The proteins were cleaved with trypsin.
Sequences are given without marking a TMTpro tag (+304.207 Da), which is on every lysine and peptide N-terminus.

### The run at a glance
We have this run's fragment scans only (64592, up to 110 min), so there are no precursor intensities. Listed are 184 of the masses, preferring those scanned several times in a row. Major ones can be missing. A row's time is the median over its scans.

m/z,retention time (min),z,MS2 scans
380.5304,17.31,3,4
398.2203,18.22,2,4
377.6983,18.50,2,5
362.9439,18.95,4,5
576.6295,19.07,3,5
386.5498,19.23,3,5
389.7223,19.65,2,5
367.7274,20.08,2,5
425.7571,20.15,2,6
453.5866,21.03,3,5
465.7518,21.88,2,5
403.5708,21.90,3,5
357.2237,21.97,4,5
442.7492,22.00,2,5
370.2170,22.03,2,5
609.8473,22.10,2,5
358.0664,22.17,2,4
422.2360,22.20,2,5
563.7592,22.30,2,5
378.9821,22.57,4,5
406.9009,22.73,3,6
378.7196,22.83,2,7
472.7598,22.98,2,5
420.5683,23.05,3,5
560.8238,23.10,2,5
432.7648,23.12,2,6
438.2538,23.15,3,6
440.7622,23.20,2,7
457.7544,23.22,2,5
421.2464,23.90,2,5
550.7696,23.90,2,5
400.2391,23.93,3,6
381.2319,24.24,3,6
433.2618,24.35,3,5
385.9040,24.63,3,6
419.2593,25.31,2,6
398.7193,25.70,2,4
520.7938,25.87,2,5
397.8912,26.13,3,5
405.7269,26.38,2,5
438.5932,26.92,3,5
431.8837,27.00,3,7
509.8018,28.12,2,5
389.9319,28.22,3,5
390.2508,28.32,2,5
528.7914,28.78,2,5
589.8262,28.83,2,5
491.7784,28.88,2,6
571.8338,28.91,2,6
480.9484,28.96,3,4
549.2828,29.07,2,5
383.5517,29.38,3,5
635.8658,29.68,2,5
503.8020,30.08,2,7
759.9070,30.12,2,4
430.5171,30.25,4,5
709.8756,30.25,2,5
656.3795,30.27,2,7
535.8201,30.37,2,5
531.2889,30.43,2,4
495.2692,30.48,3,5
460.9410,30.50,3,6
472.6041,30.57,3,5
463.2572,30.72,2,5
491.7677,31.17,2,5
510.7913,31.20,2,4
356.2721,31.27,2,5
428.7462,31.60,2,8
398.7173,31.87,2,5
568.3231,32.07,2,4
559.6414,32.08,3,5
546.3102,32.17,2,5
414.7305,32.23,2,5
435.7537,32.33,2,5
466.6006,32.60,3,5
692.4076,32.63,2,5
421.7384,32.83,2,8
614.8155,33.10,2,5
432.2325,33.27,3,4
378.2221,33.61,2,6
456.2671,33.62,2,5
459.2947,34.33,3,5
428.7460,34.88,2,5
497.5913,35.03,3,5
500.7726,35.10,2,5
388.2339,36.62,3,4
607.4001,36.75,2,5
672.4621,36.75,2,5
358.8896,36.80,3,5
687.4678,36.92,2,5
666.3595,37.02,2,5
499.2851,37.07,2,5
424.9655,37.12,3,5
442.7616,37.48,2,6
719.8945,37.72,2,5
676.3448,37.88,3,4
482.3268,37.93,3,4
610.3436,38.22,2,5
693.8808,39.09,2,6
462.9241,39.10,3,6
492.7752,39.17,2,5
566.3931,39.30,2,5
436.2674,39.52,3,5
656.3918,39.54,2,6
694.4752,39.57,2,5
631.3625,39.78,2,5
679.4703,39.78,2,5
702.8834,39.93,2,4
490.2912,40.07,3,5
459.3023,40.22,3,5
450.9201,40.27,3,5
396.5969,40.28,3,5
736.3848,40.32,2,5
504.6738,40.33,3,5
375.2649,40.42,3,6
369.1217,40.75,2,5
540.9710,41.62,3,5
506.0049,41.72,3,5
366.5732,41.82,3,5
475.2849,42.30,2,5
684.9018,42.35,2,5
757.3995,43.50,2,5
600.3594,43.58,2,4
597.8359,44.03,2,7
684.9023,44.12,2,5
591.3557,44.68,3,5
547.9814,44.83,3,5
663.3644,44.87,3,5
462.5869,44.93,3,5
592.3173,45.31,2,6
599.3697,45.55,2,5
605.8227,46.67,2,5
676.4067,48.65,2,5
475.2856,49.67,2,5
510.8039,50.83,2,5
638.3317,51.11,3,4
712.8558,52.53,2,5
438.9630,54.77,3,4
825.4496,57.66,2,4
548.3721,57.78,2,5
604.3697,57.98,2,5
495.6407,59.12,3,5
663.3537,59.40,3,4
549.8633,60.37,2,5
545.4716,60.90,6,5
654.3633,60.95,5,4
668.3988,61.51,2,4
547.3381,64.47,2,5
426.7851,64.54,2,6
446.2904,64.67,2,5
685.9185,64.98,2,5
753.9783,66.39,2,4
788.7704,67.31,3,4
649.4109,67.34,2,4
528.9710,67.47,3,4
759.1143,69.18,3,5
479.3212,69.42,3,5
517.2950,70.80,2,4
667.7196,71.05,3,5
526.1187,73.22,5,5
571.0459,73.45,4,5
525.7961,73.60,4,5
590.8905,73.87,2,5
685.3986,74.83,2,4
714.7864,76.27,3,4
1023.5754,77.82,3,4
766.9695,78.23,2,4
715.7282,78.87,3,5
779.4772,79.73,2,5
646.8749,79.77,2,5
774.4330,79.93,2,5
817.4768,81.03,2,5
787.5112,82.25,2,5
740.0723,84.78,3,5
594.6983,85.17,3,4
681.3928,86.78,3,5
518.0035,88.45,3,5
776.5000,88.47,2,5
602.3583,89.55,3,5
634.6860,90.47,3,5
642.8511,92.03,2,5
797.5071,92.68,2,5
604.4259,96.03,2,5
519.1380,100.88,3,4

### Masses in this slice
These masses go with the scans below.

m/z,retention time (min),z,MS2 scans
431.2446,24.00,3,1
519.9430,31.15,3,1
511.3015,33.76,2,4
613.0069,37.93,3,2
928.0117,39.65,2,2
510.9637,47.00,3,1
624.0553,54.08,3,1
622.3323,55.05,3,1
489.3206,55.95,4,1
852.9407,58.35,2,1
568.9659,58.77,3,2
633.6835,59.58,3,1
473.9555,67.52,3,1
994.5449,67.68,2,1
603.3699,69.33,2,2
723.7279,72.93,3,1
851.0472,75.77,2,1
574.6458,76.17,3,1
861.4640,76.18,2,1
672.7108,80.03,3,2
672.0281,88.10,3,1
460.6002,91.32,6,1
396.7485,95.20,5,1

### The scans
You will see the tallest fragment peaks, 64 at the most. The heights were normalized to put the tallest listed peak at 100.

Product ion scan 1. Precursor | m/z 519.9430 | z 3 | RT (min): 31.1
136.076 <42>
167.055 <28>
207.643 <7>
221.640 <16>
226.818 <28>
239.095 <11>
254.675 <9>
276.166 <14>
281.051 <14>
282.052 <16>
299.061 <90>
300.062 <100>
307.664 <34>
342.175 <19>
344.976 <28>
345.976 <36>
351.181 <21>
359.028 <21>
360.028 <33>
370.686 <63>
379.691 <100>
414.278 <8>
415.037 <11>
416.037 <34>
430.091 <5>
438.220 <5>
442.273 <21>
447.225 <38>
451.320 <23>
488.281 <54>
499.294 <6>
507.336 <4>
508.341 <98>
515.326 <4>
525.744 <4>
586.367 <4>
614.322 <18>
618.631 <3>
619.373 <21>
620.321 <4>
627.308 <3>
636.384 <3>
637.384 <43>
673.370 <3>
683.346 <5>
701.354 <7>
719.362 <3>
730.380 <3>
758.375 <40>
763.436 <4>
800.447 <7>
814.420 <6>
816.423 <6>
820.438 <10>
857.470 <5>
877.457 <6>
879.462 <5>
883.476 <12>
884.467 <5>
Plausible peptides:
1. HGDSGYEGK - 99%
Peak assignments:
mz,ion
136.076,imm. Y
221.640,b1^2+
254.675,y2^2+
307.664,b3^2+
342.175,b4-H2O^2+
351.181,b4^2+
370.686,b5-H2O^2+
379.691,b5^2+
414.278,a1
442.273,b1
451.320,y1
499.294,b2
508.341,y2
525.744,b7^2+
614.322,b3
619.373,y3-H2O
637.384,y3
683.346,b4-H2O
701.354,b4
730.380,a5
758.375,b5
800.447,y4
857.470,y5

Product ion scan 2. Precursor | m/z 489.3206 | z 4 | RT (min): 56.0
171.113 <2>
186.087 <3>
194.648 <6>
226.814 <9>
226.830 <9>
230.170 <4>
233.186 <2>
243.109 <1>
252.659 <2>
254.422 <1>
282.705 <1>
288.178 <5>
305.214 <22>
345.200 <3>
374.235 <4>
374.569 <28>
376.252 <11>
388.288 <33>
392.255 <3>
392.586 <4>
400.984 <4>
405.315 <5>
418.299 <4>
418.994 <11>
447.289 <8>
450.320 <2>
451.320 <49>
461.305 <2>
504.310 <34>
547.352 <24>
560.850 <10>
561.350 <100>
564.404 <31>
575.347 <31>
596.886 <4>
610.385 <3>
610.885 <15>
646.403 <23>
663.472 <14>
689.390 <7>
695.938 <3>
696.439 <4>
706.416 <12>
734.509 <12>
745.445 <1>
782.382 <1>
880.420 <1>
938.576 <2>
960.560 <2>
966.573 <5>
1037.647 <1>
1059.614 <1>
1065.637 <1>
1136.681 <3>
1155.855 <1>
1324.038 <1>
Plausible peptides:
1. AAGANKVAVIK - 99%
Peak assignments:
mz,ion
171.113,int(VA)
186.087,int(AN)
243.109,int(GAN)
282.705,y2^2+
305.214,whole tag
376.252,b1
447.289,b2
451.320,y1
504.310,b3
547.352,a4
561.350,b6^2+
564.404,y2
575.347,b4
610.885,b7^2+
646.403,b8^2+
663.472,y3
689.390,b5
695.938,b9^2+
696.439,b9^2+ isotope
734.509,y4

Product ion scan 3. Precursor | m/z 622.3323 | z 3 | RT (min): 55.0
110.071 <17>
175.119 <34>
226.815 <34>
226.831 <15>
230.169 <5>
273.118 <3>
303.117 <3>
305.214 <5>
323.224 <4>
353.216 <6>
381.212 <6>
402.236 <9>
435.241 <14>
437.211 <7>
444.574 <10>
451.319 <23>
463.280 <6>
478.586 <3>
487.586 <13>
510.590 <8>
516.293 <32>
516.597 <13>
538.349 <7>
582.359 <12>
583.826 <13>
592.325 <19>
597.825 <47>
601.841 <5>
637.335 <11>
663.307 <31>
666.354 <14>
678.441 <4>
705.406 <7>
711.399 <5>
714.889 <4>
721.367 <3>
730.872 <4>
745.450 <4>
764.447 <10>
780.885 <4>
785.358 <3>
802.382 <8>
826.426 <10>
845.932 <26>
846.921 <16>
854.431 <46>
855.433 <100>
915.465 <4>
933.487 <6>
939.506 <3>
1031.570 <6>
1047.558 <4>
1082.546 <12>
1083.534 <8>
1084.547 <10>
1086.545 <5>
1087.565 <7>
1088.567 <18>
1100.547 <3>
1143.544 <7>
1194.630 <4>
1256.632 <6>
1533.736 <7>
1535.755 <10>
Plausible peptides:
1. SAQ(deam)INNIRPEFDR - 99%
Peak assignments:
mz,ion
175.119,y1
273.118,y2-NH3
305.214,whole tag
437.211,y3
463.280,b2
592.325,b3
601.841,b8^2+
637.335,y10^2+
663.307,y5
705.406,b4
714.889,b10^2+
802.382,y6-NH3
845.932,b12^2+
915.465,y7-NH3
933.487,b6
1143.544,y9-NH3
1256.632,y10-NH3

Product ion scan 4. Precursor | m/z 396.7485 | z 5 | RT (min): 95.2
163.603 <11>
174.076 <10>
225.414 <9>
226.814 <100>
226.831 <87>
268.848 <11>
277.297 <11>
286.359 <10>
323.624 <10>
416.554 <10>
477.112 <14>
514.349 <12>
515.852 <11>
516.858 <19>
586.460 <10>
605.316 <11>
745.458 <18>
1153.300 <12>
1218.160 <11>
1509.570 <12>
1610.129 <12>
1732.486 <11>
Plausible peptides: none found

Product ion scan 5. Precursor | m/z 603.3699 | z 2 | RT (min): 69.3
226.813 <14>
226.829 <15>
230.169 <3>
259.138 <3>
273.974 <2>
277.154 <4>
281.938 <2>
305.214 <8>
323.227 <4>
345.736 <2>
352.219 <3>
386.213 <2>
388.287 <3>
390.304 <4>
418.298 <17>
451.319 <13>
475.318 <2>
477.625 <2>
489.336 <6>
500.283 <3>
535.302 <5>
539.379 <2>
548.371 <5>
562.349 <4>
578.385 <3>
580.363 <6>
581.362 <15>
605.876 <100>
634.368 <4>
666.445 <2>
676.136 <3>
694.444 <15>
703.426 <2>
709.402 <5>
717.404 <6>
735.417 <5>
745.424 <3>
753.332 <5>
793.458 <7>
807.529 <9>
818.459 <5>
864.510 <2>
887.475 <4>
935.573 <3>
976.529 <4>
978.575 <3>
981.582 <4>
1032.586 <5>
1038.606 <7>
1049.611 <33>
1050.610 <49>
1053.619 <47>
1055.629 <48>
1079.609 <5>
Plausible peptides: not identified

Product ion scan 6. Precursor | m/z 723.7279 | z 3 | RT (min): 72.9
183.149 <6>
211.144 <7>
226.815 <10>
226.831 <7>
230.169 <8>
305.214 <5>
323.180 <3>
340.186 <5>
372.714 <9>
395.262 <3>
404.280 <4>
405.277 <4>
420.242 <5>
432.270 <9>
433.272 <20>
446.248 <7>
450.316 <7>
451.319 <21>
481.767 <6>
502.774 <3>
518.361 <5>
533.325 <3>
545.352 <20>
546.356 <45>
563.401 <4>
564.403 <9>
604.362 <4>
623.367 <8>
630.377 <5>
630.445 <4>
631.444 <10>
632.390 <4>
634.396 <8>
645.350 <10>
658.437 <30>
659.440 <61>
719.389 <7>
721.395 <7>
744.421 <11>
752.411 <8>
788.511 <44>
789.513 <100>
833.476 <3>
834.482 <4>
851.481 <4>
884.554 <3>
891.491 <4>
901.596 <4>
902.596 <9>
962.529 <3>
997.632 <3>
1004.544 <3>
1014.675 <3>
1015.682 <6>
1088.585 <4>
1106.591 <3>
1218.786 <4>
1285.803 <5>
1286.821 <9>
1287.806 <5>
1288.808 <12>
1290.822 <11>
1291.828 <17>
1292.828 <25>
Plausible peptides:
1. DPQVFAAGDIVEGDK - 90%
Peak assignments:
mz,ion
305.214,whole tag
420.242,b1
451.319,y1
623.367,y3
645.350,b3
744.421,b4
752.411,y4
833.476,y5-H2O
851.481,y5
891.491,b5
962.529,b6
Probable second peptide in the scan: QLIPQLK, charge 2, m/z 724.48; its peaks: b2 546.356, y2 564.403, b3 659.440, y4 789.513, b5 884.554, y5 902.596, b6 997.632, y6 1015.682

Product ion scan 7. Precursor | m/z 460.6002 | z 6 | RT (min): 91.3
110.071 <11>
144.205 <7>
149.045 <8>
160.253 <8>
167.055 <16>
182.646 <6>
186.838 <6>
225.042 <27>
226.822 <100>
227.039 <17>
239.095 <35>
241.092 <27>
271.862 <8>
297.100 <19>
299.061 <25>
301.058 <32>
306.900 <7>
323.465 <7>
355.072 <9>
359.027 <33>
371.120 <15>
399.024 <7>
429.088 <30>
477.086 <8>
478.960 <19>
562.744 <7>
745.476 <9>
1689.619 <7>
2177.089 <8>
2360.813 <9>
Plausible peptides: unidentified

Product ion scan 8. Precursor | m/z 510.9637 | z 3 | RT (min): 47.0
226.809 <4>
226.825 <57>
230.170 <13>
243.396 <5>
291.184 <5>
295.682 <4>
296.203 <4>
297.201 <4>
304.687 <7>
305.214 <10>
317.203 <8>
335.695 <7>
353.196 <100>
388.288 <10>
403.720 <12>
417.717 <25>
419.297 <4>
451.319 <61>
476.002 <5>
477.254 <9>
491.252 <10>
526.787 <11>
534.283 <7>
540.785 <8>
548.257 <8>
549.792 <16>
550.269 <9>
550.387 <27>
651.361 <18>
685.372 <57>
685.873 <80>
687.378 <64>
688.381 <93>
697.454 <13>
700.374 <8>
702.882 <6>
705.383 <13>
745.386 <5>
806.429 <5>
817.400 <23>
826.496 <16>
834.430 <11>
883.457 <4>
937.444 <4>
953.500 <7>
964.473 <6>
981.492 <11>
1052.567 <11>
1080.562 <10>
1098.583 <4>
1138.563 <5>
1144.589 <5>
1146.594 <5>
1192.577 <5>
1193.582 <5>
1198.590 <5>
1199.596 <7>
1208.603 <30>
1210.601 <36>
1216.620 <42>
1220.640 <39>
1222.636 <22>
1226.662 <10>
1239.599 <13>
Plausible peptides:
1. REDEFVK - 98%
Peak assignments:
mz,ion
295.682,b2^2+
305.214,whole tag
353.196,b3^2+
417.717,b4^2+
451.319,y1
491.252,b5^2+
526.787,y6-H2O^2+
540.785,b6^2+
550.387,y2
687.378,b3-H2O
697.454,y3
705.383,b3
806.429,a4
817.400,b4-NH3
826.496,y4
834.430,b4
953.500,a5
964.473,b5-NH3
981.492,b5
1052.567,y6-H2O
1080.562,b6

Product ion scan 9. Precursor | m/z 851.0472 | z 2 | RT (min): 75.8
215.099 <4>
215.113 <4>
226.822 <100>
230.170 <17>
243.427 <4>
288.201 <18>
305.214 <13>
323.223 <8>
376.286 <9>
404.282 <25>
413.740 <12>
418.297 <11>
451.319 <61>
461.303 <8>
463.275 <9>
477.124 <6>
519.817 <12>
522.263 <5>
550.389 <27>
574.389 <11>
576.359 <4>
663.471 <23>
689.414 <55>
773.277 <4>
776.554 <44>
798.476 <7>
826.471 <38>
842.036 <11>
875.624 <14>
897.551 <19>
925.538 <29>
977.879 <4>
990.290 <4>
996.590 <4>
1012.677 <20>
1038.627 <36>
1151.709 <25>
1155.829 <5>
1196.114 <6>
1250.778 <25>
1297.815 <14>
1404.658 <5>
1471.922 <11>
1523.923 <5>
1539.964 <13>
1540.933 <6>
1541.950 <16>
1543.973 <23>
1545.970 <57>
Plausible peptides:
1. VGLDHVLLVK - 99%
Peak assignments:
mz,ion
305.214,whole tag
376.286,a1
404.282,b1
413.740,b5^2+
451.319,y1
461.303,b2
463.275,b6^2+
519.817,b7^2+
550.389,y2
574.389,b3
576.359,b8^2+
663.471,y3
689.414,b4
776.554,y4
798.476,a5
826.471,b5
842.036,parent-H2O^2+
875.624,y5
897.551,a6
925.538,b6
1012.677,y6
1038.627,b7
1151.709,b8
1250.778,b9
1297.815,y9

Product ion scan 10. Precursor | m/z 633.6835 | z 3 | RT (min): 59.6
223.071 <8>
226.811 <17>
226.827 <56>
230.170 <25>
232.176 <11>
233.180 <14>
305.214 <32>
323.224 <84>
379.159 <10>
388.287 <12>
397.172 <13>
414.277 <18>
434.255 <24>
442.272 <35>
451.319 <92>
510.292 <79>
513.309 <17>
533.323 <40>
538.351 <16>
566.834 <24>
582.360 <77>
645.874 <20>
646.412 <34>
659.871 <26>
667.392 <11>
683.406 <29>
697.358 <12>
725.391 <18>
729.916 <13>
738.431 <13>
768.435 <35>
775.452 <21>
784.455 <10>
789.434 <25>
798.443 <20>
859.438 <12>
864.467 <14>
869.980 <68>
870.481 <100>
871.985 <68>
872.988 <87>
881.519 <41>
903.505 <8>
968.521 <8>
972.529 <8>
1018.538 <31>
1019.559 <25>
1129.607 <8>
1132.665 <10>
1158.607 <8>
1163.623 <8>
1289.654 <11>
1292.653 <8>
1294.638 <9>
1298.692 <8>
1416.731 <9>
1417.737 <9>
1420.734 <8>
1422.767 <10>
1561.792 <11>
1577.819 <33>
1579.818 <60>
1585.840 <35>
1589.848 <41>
Plausible peptides:
1. EVLEQDPTTMK - 99%
Peak assignments:
mz,ion
305.214,whole tag
434.255,b1
451.319,y1
533.323,b2
582.360,y2
646.412,b3
683.406,y3
775.452,b4
784.455,y4
903.505,b5
1018.538,b6

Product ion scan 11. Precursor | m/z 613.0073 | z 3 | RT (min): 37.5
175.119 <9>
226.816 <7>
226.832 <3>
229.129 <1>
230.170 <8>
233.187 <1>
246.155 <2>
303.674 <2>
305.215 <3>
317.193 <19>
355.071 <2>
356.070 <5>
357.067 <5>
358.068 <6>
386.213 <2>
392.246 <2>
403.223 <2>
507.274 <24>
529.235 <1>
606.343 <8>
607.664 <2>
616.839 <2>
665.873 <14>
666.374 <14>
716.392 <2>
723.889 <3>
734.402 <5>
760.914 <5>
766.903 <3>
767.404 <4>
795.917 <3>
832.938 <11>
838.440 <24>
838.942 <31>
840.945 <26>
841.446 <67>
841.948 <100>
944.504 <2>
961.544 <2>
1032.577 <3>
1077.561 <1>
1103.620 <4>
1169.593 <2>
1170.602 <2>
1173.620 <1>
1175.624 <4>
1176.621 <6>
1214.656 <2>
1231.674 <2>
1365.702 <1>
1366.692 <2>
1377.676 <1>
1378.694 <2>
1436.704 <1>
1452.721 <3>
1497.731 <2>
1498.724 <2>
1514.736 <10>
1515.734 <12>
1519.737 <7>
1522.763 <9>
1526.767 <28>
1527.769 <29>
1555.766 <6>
Plausible peptides:
1. SDVQAAKD(-h2o)DAAR - 45%
2. SDVQAAKDD(-h2o)AAR - 45%
Localization is not certain.
Peak assignments for the leading candidate:
mz,ion
175.119,y1
229.129,y2-NH3
246.155,y2
305.215,whole tag
317.193,y3
392.246,b1
507.274,b2
529.235,y5
606.343,b3
665.873,y10^2+
666.374,y10^2+ isotope
716.392,b4-H2O
734.402,b4
760.914,b9^2+
944.504,y6-NH3
961.544,y6
1032.577,y7
1103.620,y8
1214.656,y9-NH3
1231.674,y9

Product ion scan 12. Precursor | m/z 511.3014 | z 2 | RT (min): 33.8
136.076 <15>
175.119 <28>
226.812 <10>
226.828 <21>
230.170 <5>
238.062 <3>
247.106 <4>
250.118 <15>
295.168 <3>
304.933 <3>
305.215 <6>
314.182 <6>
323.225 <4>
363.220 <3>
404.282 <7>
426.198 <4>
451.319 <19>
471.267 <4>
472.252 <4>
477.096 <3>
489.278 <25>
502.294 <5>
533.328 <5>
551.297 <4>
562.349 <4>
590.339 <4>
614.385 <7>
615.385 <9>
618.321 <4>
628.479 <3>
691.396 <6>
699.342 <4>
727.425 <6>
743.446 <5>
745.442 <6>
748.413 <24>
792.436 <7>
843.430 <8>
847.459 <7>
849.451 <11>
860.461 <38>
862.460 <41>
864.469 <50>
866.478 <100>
Plausible peptides:
1. VEGTGVR - 99%
Peak assignments:
mz,ion
175.119,y1
305.215,whole tag
314.182,y3-NH3
404.282,b1
471.267,y5-H2O
472.252,y5-NH3
489.278,y5
502.294,parent-H2O^2+
533.328,b2
562.349,a3
590.339,b3
618.321,y6
691.396,b4
748.413,b5

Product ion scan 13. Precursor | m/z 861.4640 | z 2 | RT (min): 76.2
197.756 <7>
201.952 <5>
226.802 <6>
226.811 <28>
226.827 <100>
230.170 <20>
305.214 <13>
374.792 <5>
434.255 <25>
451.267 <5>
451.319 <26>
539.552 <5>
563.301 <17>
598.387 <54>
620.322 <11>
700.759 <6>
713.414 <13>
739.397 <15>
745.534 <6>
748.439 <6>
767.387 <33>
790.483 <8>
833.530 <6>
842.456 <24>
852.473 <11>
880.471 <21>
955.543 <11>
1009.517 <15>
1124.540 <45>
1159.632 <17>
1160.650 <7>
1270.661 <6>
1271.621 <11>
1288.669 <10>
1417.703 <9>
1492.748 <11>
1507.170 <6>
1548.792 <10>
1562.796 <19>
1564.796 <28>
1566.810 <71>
Plausible peptides:
1. EEGFIEDFK - 99%
Peak assignments:
mz,ion
305.214,whole tag
434.255,b1
451.319,y1
563.301,b2
598.387,y2
620.322,b3
713.414,y3
739.397,a4
767.387,b4
842.456,y4
852.473,a5
880.471,b5
955.543,y5
1009.517,b6
1124.540,b7
1159.632,y7
1270.661,y8-H2O
1271.621,b8
1288.669,y8

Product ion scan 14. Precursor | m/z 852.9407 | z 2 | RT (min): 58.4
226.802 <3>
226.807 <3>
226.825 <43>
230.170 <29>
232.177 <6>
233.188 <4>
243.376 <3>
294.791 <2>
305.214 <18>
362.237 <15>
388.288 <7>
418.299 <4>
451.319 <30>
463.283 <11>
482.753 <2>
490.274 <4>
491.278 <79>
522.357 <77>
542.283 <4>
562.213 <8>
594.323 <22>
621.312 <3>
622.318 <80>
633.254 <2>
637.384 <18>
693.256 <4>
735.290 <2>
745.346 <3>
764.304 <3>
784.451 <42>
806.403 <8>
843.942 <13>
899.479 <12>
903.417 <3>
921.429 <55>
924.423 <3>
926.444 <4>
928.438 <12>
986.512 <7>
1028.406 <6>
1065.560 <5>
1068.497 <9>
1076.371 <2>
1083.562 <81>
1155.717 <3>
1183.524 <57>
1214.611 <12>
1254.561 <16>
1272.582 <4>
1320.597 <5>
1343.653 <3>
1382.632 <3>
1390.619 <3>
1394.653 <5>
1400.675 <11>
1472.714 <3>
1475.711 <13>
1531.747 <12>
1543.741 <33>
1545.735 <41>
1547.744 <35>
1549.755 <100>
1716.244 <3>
Plausible peptides:
1. GEMPSDFDAK - 99%
Peak assignments:
mz,ion
305.214,whole tag
362.237,b1
451.319,y1
463.283,a2
491.278,b2
522.357,y2
542.283,y7^2+
562.213,int(PSDFD)
594.323,a3
622.318,b3
633.254,int(PSDFDA)
637.384,y3
784.451,y4
806.403,b5
843.942,parent-H2O^2+
899.479,y5
903.417,b6-H2O
921.429,b6
986.512,y6
1065.560,y7-H2O
1068.497,b7
1083.562,y7
1183.524,b8
1214.611,y8
1254.561,b9
1343.653,y9

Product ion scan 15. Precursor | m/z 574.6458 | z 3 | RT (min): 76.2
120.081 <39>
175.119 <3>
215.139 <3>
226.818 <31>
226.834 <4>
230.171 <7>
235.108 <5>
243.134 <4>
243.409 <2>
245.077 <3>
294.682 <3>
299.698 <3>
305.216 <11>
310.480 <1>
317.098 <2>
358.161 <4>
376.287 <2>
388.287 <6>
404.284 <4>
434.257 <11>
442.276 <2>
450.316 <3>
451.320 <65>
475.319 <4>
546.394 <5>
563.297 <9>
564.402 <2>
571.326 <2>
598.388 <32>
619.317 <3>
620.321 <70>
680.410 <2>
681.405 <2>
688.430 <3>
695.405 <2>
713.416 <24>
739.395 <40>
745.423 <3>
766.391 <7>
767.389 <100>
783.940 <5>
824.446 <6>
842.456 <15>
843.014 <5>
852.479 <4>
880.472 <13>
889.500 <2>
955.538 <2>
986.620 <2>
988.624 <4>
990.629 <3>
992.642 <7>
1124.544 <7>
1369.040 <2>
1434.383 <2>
The same neutral mass as scan 13, at another charge and at about the same time. Recurring here: scan 13's b4, b5, b7, y1, y2, y3, y4 and y5.
Plausible peptides:
1. EEGFIEDFK - 99%
Peak assignments:
mz,ion
120.081,imm. F
215.139,int(IE-CO)
243.134,int(IE)
245.077,int(ED)
299.698,y2^2+
305.216,whole tag
358.161,int(IED)
434.257,b1
451.320,y1
563.297,b2
598.388,y2
620.321,b3
695.405,y3-H2O
713.416,y3
739.395,a4
767.389,b4
824.446,y4-H2O
842.456,y4
852.479,a5
880.472,b5
955.538,y5
1124.544,b7

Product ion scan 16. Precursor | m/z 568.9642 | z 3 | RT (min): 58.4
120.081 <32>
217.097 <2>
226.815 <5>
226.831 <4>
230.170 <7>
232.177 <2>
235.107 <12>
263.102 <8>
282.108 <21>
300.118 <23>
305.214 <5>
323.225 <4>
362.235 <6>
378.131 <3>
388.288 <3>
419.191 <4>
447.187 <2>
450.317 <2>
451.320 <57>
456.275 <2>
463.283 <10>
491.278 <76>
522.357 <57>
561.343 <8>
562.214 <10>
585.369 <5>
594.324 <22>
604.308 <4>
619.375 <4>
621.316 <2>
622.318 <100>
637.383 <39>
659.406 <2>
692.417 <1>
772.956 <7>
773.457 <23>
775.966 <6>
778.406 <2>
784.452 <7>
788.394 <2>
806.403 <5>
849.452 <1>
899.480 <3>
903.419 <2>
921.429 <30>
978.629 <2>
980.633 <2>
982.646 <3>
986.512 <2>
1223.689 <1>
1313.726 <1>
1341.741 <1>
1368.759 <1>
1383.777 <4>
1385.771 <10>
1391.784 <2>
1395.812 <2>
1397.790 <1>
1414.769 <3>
The same neutral mass as scan 14, at another charge and at about the same time. The peaks in common include that scan's b5, b6, y1, y2, y3, y4, y5 and y6.
Plausible peptides:
1. GEMPSDFDAK - 99%
Peak assignments:
mz,ion
120.081,imm. F
235.107,int(DF-CO)
263.102,int(DF)
282.108,int(PSD-H2O)
300.118,int(PSD)
305.214,whole tag
362.235,b1
378.131,int(DFD)
447.187,int(PSDF)
451.320,y1
463.283,a2
491.278,b2
522.357,y2
562.214,int(PSDFD)
594.324,a3
604.308,b3-H2O
619.375,y3-H2O
622.318,b3
637.383,y3
778.406,a5
784.452,y4
788.394,b5-H2O
806.403,b5
899.480,y5
903.419,b6-H2O
921.429,b6
986.512,y6

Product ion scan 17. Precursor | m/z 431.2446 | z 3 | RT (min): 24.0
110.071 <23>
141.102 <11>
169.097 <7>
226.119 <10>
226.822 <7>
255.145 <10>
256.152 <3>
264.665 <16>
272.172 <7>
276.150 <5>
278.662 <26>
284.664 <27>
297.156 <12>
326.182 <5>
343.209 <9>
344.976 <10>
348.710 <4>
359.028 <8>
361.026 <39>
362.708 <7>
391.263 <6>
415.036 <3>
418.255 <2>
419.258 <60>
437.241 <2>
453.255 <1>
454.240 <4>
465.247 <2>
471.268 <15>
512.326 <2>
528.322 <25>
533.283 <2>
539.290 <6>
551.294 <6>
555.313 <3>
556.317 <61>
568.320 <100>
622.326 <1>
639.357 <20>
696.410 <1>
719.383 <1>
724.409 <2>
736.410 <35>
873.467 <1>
Plausible peptides:
1. NHPAPQAPR - 99%
Peak assignments:
mz,ion
110.071,imm. H
141.102,int(PA-CO)
169.097,int(PA)
226.119,int(PQ)
255.145,y2-NH3
272.172,y2
276.150,y5-NH3^2+
278.662,b2^2+
284.664,y5^2+
297.156,int(APQ)
326.182,y3-NH3
343.209,y3
362.708,b4^2+
391.263,a1
419.258,b1
437.241,y8^2+
453.255,y4-H2O
454.240,y4-NH3
465.247,int(PAPQA)
471.268,y4
528.322,a2
539.290,b2-NH3
551.294,y5-NH3
556.317,b2
568.320,y5
622.326,y6-NH3
639.357,y6
696.410,a4
719.383,y7-NH3
724.409,b4
736.410,y7
873.467,y8

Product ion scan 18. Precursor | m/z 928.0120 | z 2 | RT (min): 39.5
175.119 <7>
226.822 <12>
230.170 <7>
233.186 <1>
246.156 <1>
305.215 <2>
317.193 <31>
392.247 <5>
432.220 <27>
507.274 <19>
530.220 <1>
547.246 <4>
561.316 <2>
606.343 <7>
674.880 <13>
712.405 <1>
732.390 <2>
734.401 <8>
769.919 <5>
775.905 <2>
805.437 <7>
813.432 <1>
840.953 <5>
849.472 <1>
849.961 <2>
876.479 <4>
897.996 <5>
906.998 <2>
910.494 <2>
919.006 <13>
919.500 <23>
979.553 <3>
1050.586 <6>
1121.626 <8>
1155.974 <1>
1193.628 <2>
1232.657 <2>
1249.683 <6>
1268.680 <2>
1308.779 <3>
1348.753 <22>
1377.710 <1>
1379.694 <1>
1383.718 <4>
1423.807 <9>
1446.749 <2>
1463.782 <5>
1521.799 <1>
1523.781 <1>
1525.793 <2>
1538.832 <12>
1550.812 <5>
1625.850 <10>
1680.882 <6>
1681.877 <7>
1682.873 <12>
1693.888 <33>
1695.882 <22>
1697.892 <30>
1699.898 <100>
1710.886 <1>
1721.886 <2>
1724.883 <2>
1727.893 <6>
Plausible peptides:
1. SDVQAAKDDAAR - 99%
Peak assignments:
mz,ion
175.119,y1
246.156,y2
305.215,whole tag
317.193,y3
392.247,b1
432.220,y4
507.274,b2
530.220,y5-NH3
547.246,y5
561.316,y8^2+
606.343,b3
674.880,y10^2+
712.405,b8^2+
732.390,y11^2+
734.401,b4
769.919,b9^2+
805.437,b5
840.953,b11^2+
876.479,b6
919.006,parent-H2O^2+
919.500,parent-NH3^2+
979.553,y6
1050.586,y7
1121.626,y8
1232.657,y9-NH3
1249.683,y9
1308.779,b7
1348.753,y10
1423.807,b8
1446.749,y11-NH3
1463.782,y11
1521.799,b9-NH3
1538.832,b9

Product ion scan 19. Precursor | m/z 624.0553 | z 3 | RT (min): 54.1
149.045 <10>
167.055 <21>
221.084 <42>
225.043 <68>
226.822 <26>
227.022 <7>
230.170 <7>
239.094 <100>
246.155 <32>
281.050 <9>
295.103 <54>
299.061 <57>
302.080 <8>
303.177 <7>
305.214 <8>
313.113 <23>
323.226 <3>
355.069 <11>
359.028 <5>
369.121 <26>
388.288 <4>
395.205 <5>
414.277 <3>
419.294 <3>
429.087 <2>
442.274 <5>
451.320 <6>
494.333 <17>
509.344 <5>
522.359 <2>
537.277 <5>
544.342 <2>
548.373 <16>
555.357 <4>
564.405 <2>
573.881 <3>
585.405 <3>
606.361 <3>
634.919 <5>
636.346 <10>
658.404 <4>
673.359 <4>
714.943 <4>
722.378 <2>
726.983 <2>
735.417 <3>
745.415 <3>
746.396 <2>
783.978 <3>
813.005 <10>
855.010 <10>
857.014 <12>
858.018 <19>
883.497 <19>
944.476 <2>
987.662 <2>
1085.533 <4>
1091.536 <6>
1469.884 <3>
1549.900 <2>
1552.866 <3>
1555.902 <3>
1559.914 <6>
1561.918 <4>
Plausible peptides:
1. HLKPIALAGDAR - 90%
Peak assignments:
mz,ion
246.155,y2
305.214,whole tag
414.277,a1
442.274,b1
494.333,b3^2+
555.357,b2
634.919,b6^2+
658.404,y10^2+
673.359,y7
714.943,y11^2+
726.983,b8^2+
813.005,b10^2+
883.497,y9
987.662,b3

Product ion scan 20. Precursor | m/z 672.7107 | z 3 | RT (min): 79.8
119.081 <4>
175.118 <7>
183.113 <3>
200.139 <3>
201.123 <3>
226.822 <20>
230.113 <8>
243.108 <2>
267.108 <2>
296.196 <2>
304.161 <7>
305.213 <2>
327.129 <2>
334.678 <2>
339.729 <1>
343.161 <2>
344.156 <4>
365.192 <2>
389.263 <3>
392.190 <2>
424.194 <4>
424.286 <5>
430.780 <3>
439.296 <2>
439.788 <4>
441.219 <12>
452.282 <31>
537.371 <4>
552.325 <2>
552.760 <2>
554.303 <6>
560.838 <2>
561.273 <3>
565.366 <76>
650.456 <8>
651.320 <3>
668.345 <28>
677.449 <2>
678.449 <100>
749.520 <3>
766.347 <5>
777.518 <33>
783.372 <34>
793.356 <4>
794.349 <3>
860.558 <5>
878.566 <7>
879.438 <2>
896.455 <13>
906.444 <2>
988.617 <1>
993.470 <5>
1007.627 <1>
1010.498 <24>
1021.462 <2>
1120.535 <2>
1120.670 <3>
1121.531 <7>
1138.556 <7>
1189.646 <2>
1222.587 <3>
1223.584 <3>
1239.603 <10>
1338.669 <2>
Plausible peptides:
1. FLLVTQNIDNLHER - 99%
Peak assignments:
mz,ion
175.118,y1
183.113,int(VT-H2O)
201.123,int(VT)
230.113,int(TQ)
243.108,int(QN)
267.108,int(HE)
304.161,y2
305.213,whole tag
334.678,y5^2+
343.161,int(NID)
344.156,int(TQN)
365.192,int(NLH)
392.190,y6^2+
424.194,y3-NH3
424.286,a1
441.219,y3
452.282,b1
537.371,a2
554.303,y4
561.273,y9-NH3^2+
565.366,b2
650.456,a3
651.320,y5-NH3
668.345,y5
678.449,b3
749.520,a4
766.347,y6-NH3
777.518,b4
783.372,y6
860.558,b5-H2O
878.566,b5
896.455,y7
988.617,b6-H2O
993.470,y8-NH3
1010.498,y8
1120.670,b7
1121.531,y9-NH3
1138.556,y9
1222.587,y10-NH3
1223.584,y10-NH3 isotope
1239.603,y10
1338.669,y11

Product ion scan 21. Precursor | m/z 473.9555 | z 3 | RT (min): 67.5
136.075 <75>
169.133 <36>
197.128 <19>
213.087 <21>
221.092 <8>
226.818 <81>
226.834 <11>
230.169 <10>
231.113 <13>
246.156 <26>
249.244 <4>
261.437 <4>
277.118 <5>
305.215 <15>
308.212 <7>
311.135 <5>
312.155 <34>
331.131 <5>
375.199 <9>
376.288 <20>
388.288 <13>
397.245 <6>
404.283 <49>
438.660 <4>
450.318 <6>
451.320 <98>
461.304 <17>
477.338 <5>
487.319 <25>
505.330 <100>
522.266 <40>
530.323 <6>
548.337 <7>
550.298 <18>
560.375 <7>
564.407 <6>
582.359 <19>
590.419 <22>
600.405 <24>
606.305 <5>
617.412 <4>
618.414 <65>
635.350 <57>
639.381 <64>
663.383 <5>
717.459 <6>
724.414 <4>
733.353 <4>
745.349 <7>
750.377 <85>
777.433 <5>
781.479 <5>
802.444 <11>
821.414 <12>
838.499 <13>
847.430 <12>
Plausible peptides:
1. VTIYGMK - 99%
Peak assignments:
mz,ion
136.075,imm. Y
221.092,int(YG)
305.215,whole tag
376.288,a1
404.283,b1
451.320,y1
477.338,a2
487.319,b2-H2O
505.330,b2
582.359,y2
590.419,a3
600.405,b3-H2O
618.414,b3
639.381,y3
781.479,b4
802.444,y4
838.499,b5

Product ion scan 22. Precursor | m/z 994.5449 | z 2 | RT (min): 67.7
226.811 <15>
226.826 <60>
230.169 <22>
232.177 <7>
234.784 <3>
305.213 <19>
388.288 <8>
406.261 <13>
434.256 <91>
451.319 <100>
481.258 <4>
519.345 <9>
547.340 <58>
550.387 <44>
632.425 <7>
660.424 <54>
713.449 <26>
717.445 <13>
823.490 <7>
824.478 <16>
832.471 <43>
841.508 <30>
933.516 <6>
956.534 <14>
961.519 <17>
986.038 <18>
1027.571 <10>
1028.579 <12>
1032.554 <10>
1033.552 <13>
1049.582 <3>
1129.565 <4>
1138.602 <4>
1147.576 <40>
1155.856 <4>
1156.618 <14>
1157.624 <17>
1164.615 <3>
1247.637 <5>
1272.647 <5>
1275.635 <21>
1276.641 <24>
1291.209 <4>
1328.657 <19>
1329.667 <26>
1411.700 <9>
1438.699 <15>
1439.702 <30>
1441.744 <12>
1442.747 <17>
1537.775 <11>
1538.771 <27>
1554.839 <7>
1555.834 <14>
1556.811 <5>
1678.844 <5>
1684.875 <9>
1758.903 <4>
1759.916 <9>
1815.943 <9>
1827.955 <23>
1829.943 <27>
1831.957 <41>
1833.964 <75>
Plausible peptides:
1. EILGDEADQYVK - 99%
Peak assignments:
mz,ion
305.213,whole tag
406.261,a1
434.256,b1
451.319,y1
519.345,a2
547.340,b2
550.387,y2
632.425,a3
660.424,b3
713.449,y3
717.445,b4
824.478,y4-NH3
832.471,b5
841.508,y4
933.516,a6
956.534,y5
961.519,b6
986.038,parent-NH3^2+
1027.571,y6
1028.579,y6 isotope
1032.554,b7
1033.552,b7 isotope
1129.565,b8-H2O
1138.602,y7-H2O
1147.576,b8
1156.618,y7
1157.624,y7 isotope
1247.637,a9
1275.635,b9
1276.641,b9 isotope
1328.657,y9
1329.667,y9 isotope
1438.699,b10
1441.744,y10
1442.747,y10 isotope
1537.775,b11
1554.839,y11

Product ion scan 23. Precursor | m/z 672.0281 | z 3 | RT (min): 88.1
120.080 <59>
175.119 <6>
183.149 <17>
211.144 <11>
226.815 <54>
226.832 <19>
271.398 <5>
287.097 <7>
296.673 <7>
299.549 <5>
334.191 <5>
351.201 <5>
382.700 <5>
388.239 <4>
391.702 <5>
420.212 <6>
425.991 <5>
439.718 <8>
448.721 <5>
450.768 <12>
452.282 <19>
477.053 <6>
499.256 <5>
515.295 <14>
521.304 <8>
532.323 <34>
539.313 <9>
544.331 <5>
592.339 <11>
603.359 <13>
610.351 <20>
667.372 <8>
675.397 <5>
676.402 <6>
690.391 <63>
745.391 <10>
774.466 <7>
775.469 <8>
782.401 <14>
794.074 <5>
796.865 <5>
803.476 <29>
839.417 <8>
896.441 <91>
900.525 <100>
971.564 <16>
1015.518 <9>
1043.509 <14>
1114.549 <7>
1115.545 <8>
Plausible peptides:
1. FSAGDGGFAPLSAPLFR - 99%
Peak assignments:
mz,ion
120.080,imm. F
175.119,y1
183.149,int(PL-CO)
211.144,int(PL)
287.097,int(GDGG)
450.768,y8^2+
452.282,b1
515.295,y4-NH3
521.304,b2-H2O
532.323,y4
539.313,b2
592.339,b3-H2O
603.359,y5
610.351,b3
667.372,b4
690.391,y6
782.401,b5
803.476,y7
839.417,b6
896.441,b7
900.525,y8
971.564,y9
1015.518,a8
1043.509,b8
1114.549,b9
1115.545,b9 isotope

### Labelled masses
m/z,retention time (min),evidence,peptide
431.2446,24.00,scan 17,NHPAPQAPR
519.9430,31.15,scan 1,HGDSGYEGK
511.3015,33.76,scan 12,VEGTGVR
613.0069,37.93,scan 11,SDVQAAKD(-h2o)DAAR (site uncertain)
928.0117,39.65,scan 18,SDVQAAKDDAAR
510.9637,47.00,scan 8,REDEFVK
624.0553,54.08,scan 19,HLKPIALAGDAR
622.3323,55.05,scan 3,SAQ(deam)INNIRPEFDR
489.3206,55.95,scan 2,AAGANKVAVIK
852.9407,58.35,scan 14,GEMPSDFDAK
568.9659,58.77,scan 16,GEMPSDFDAK
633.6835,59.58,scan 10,EVLEQDPTTMK
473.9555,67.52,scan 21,VTIYGMK
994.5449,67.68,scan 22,EILGDEADQYVK
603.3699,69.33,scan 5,unlabelled
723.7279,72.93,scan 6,DPQVFAAGDIVEGDK
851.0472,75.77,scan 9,VGLDHVLLVK
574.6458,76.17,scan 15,EEGFIEDFK
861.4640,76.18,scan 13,EEGFIEDFK
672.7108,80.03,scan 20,FLLVTQNIDNLHER
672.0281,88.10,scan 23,FSAGDGGFAPLSAPLFR
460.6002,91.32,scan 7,unlabelled
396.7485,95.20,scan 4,unlabelled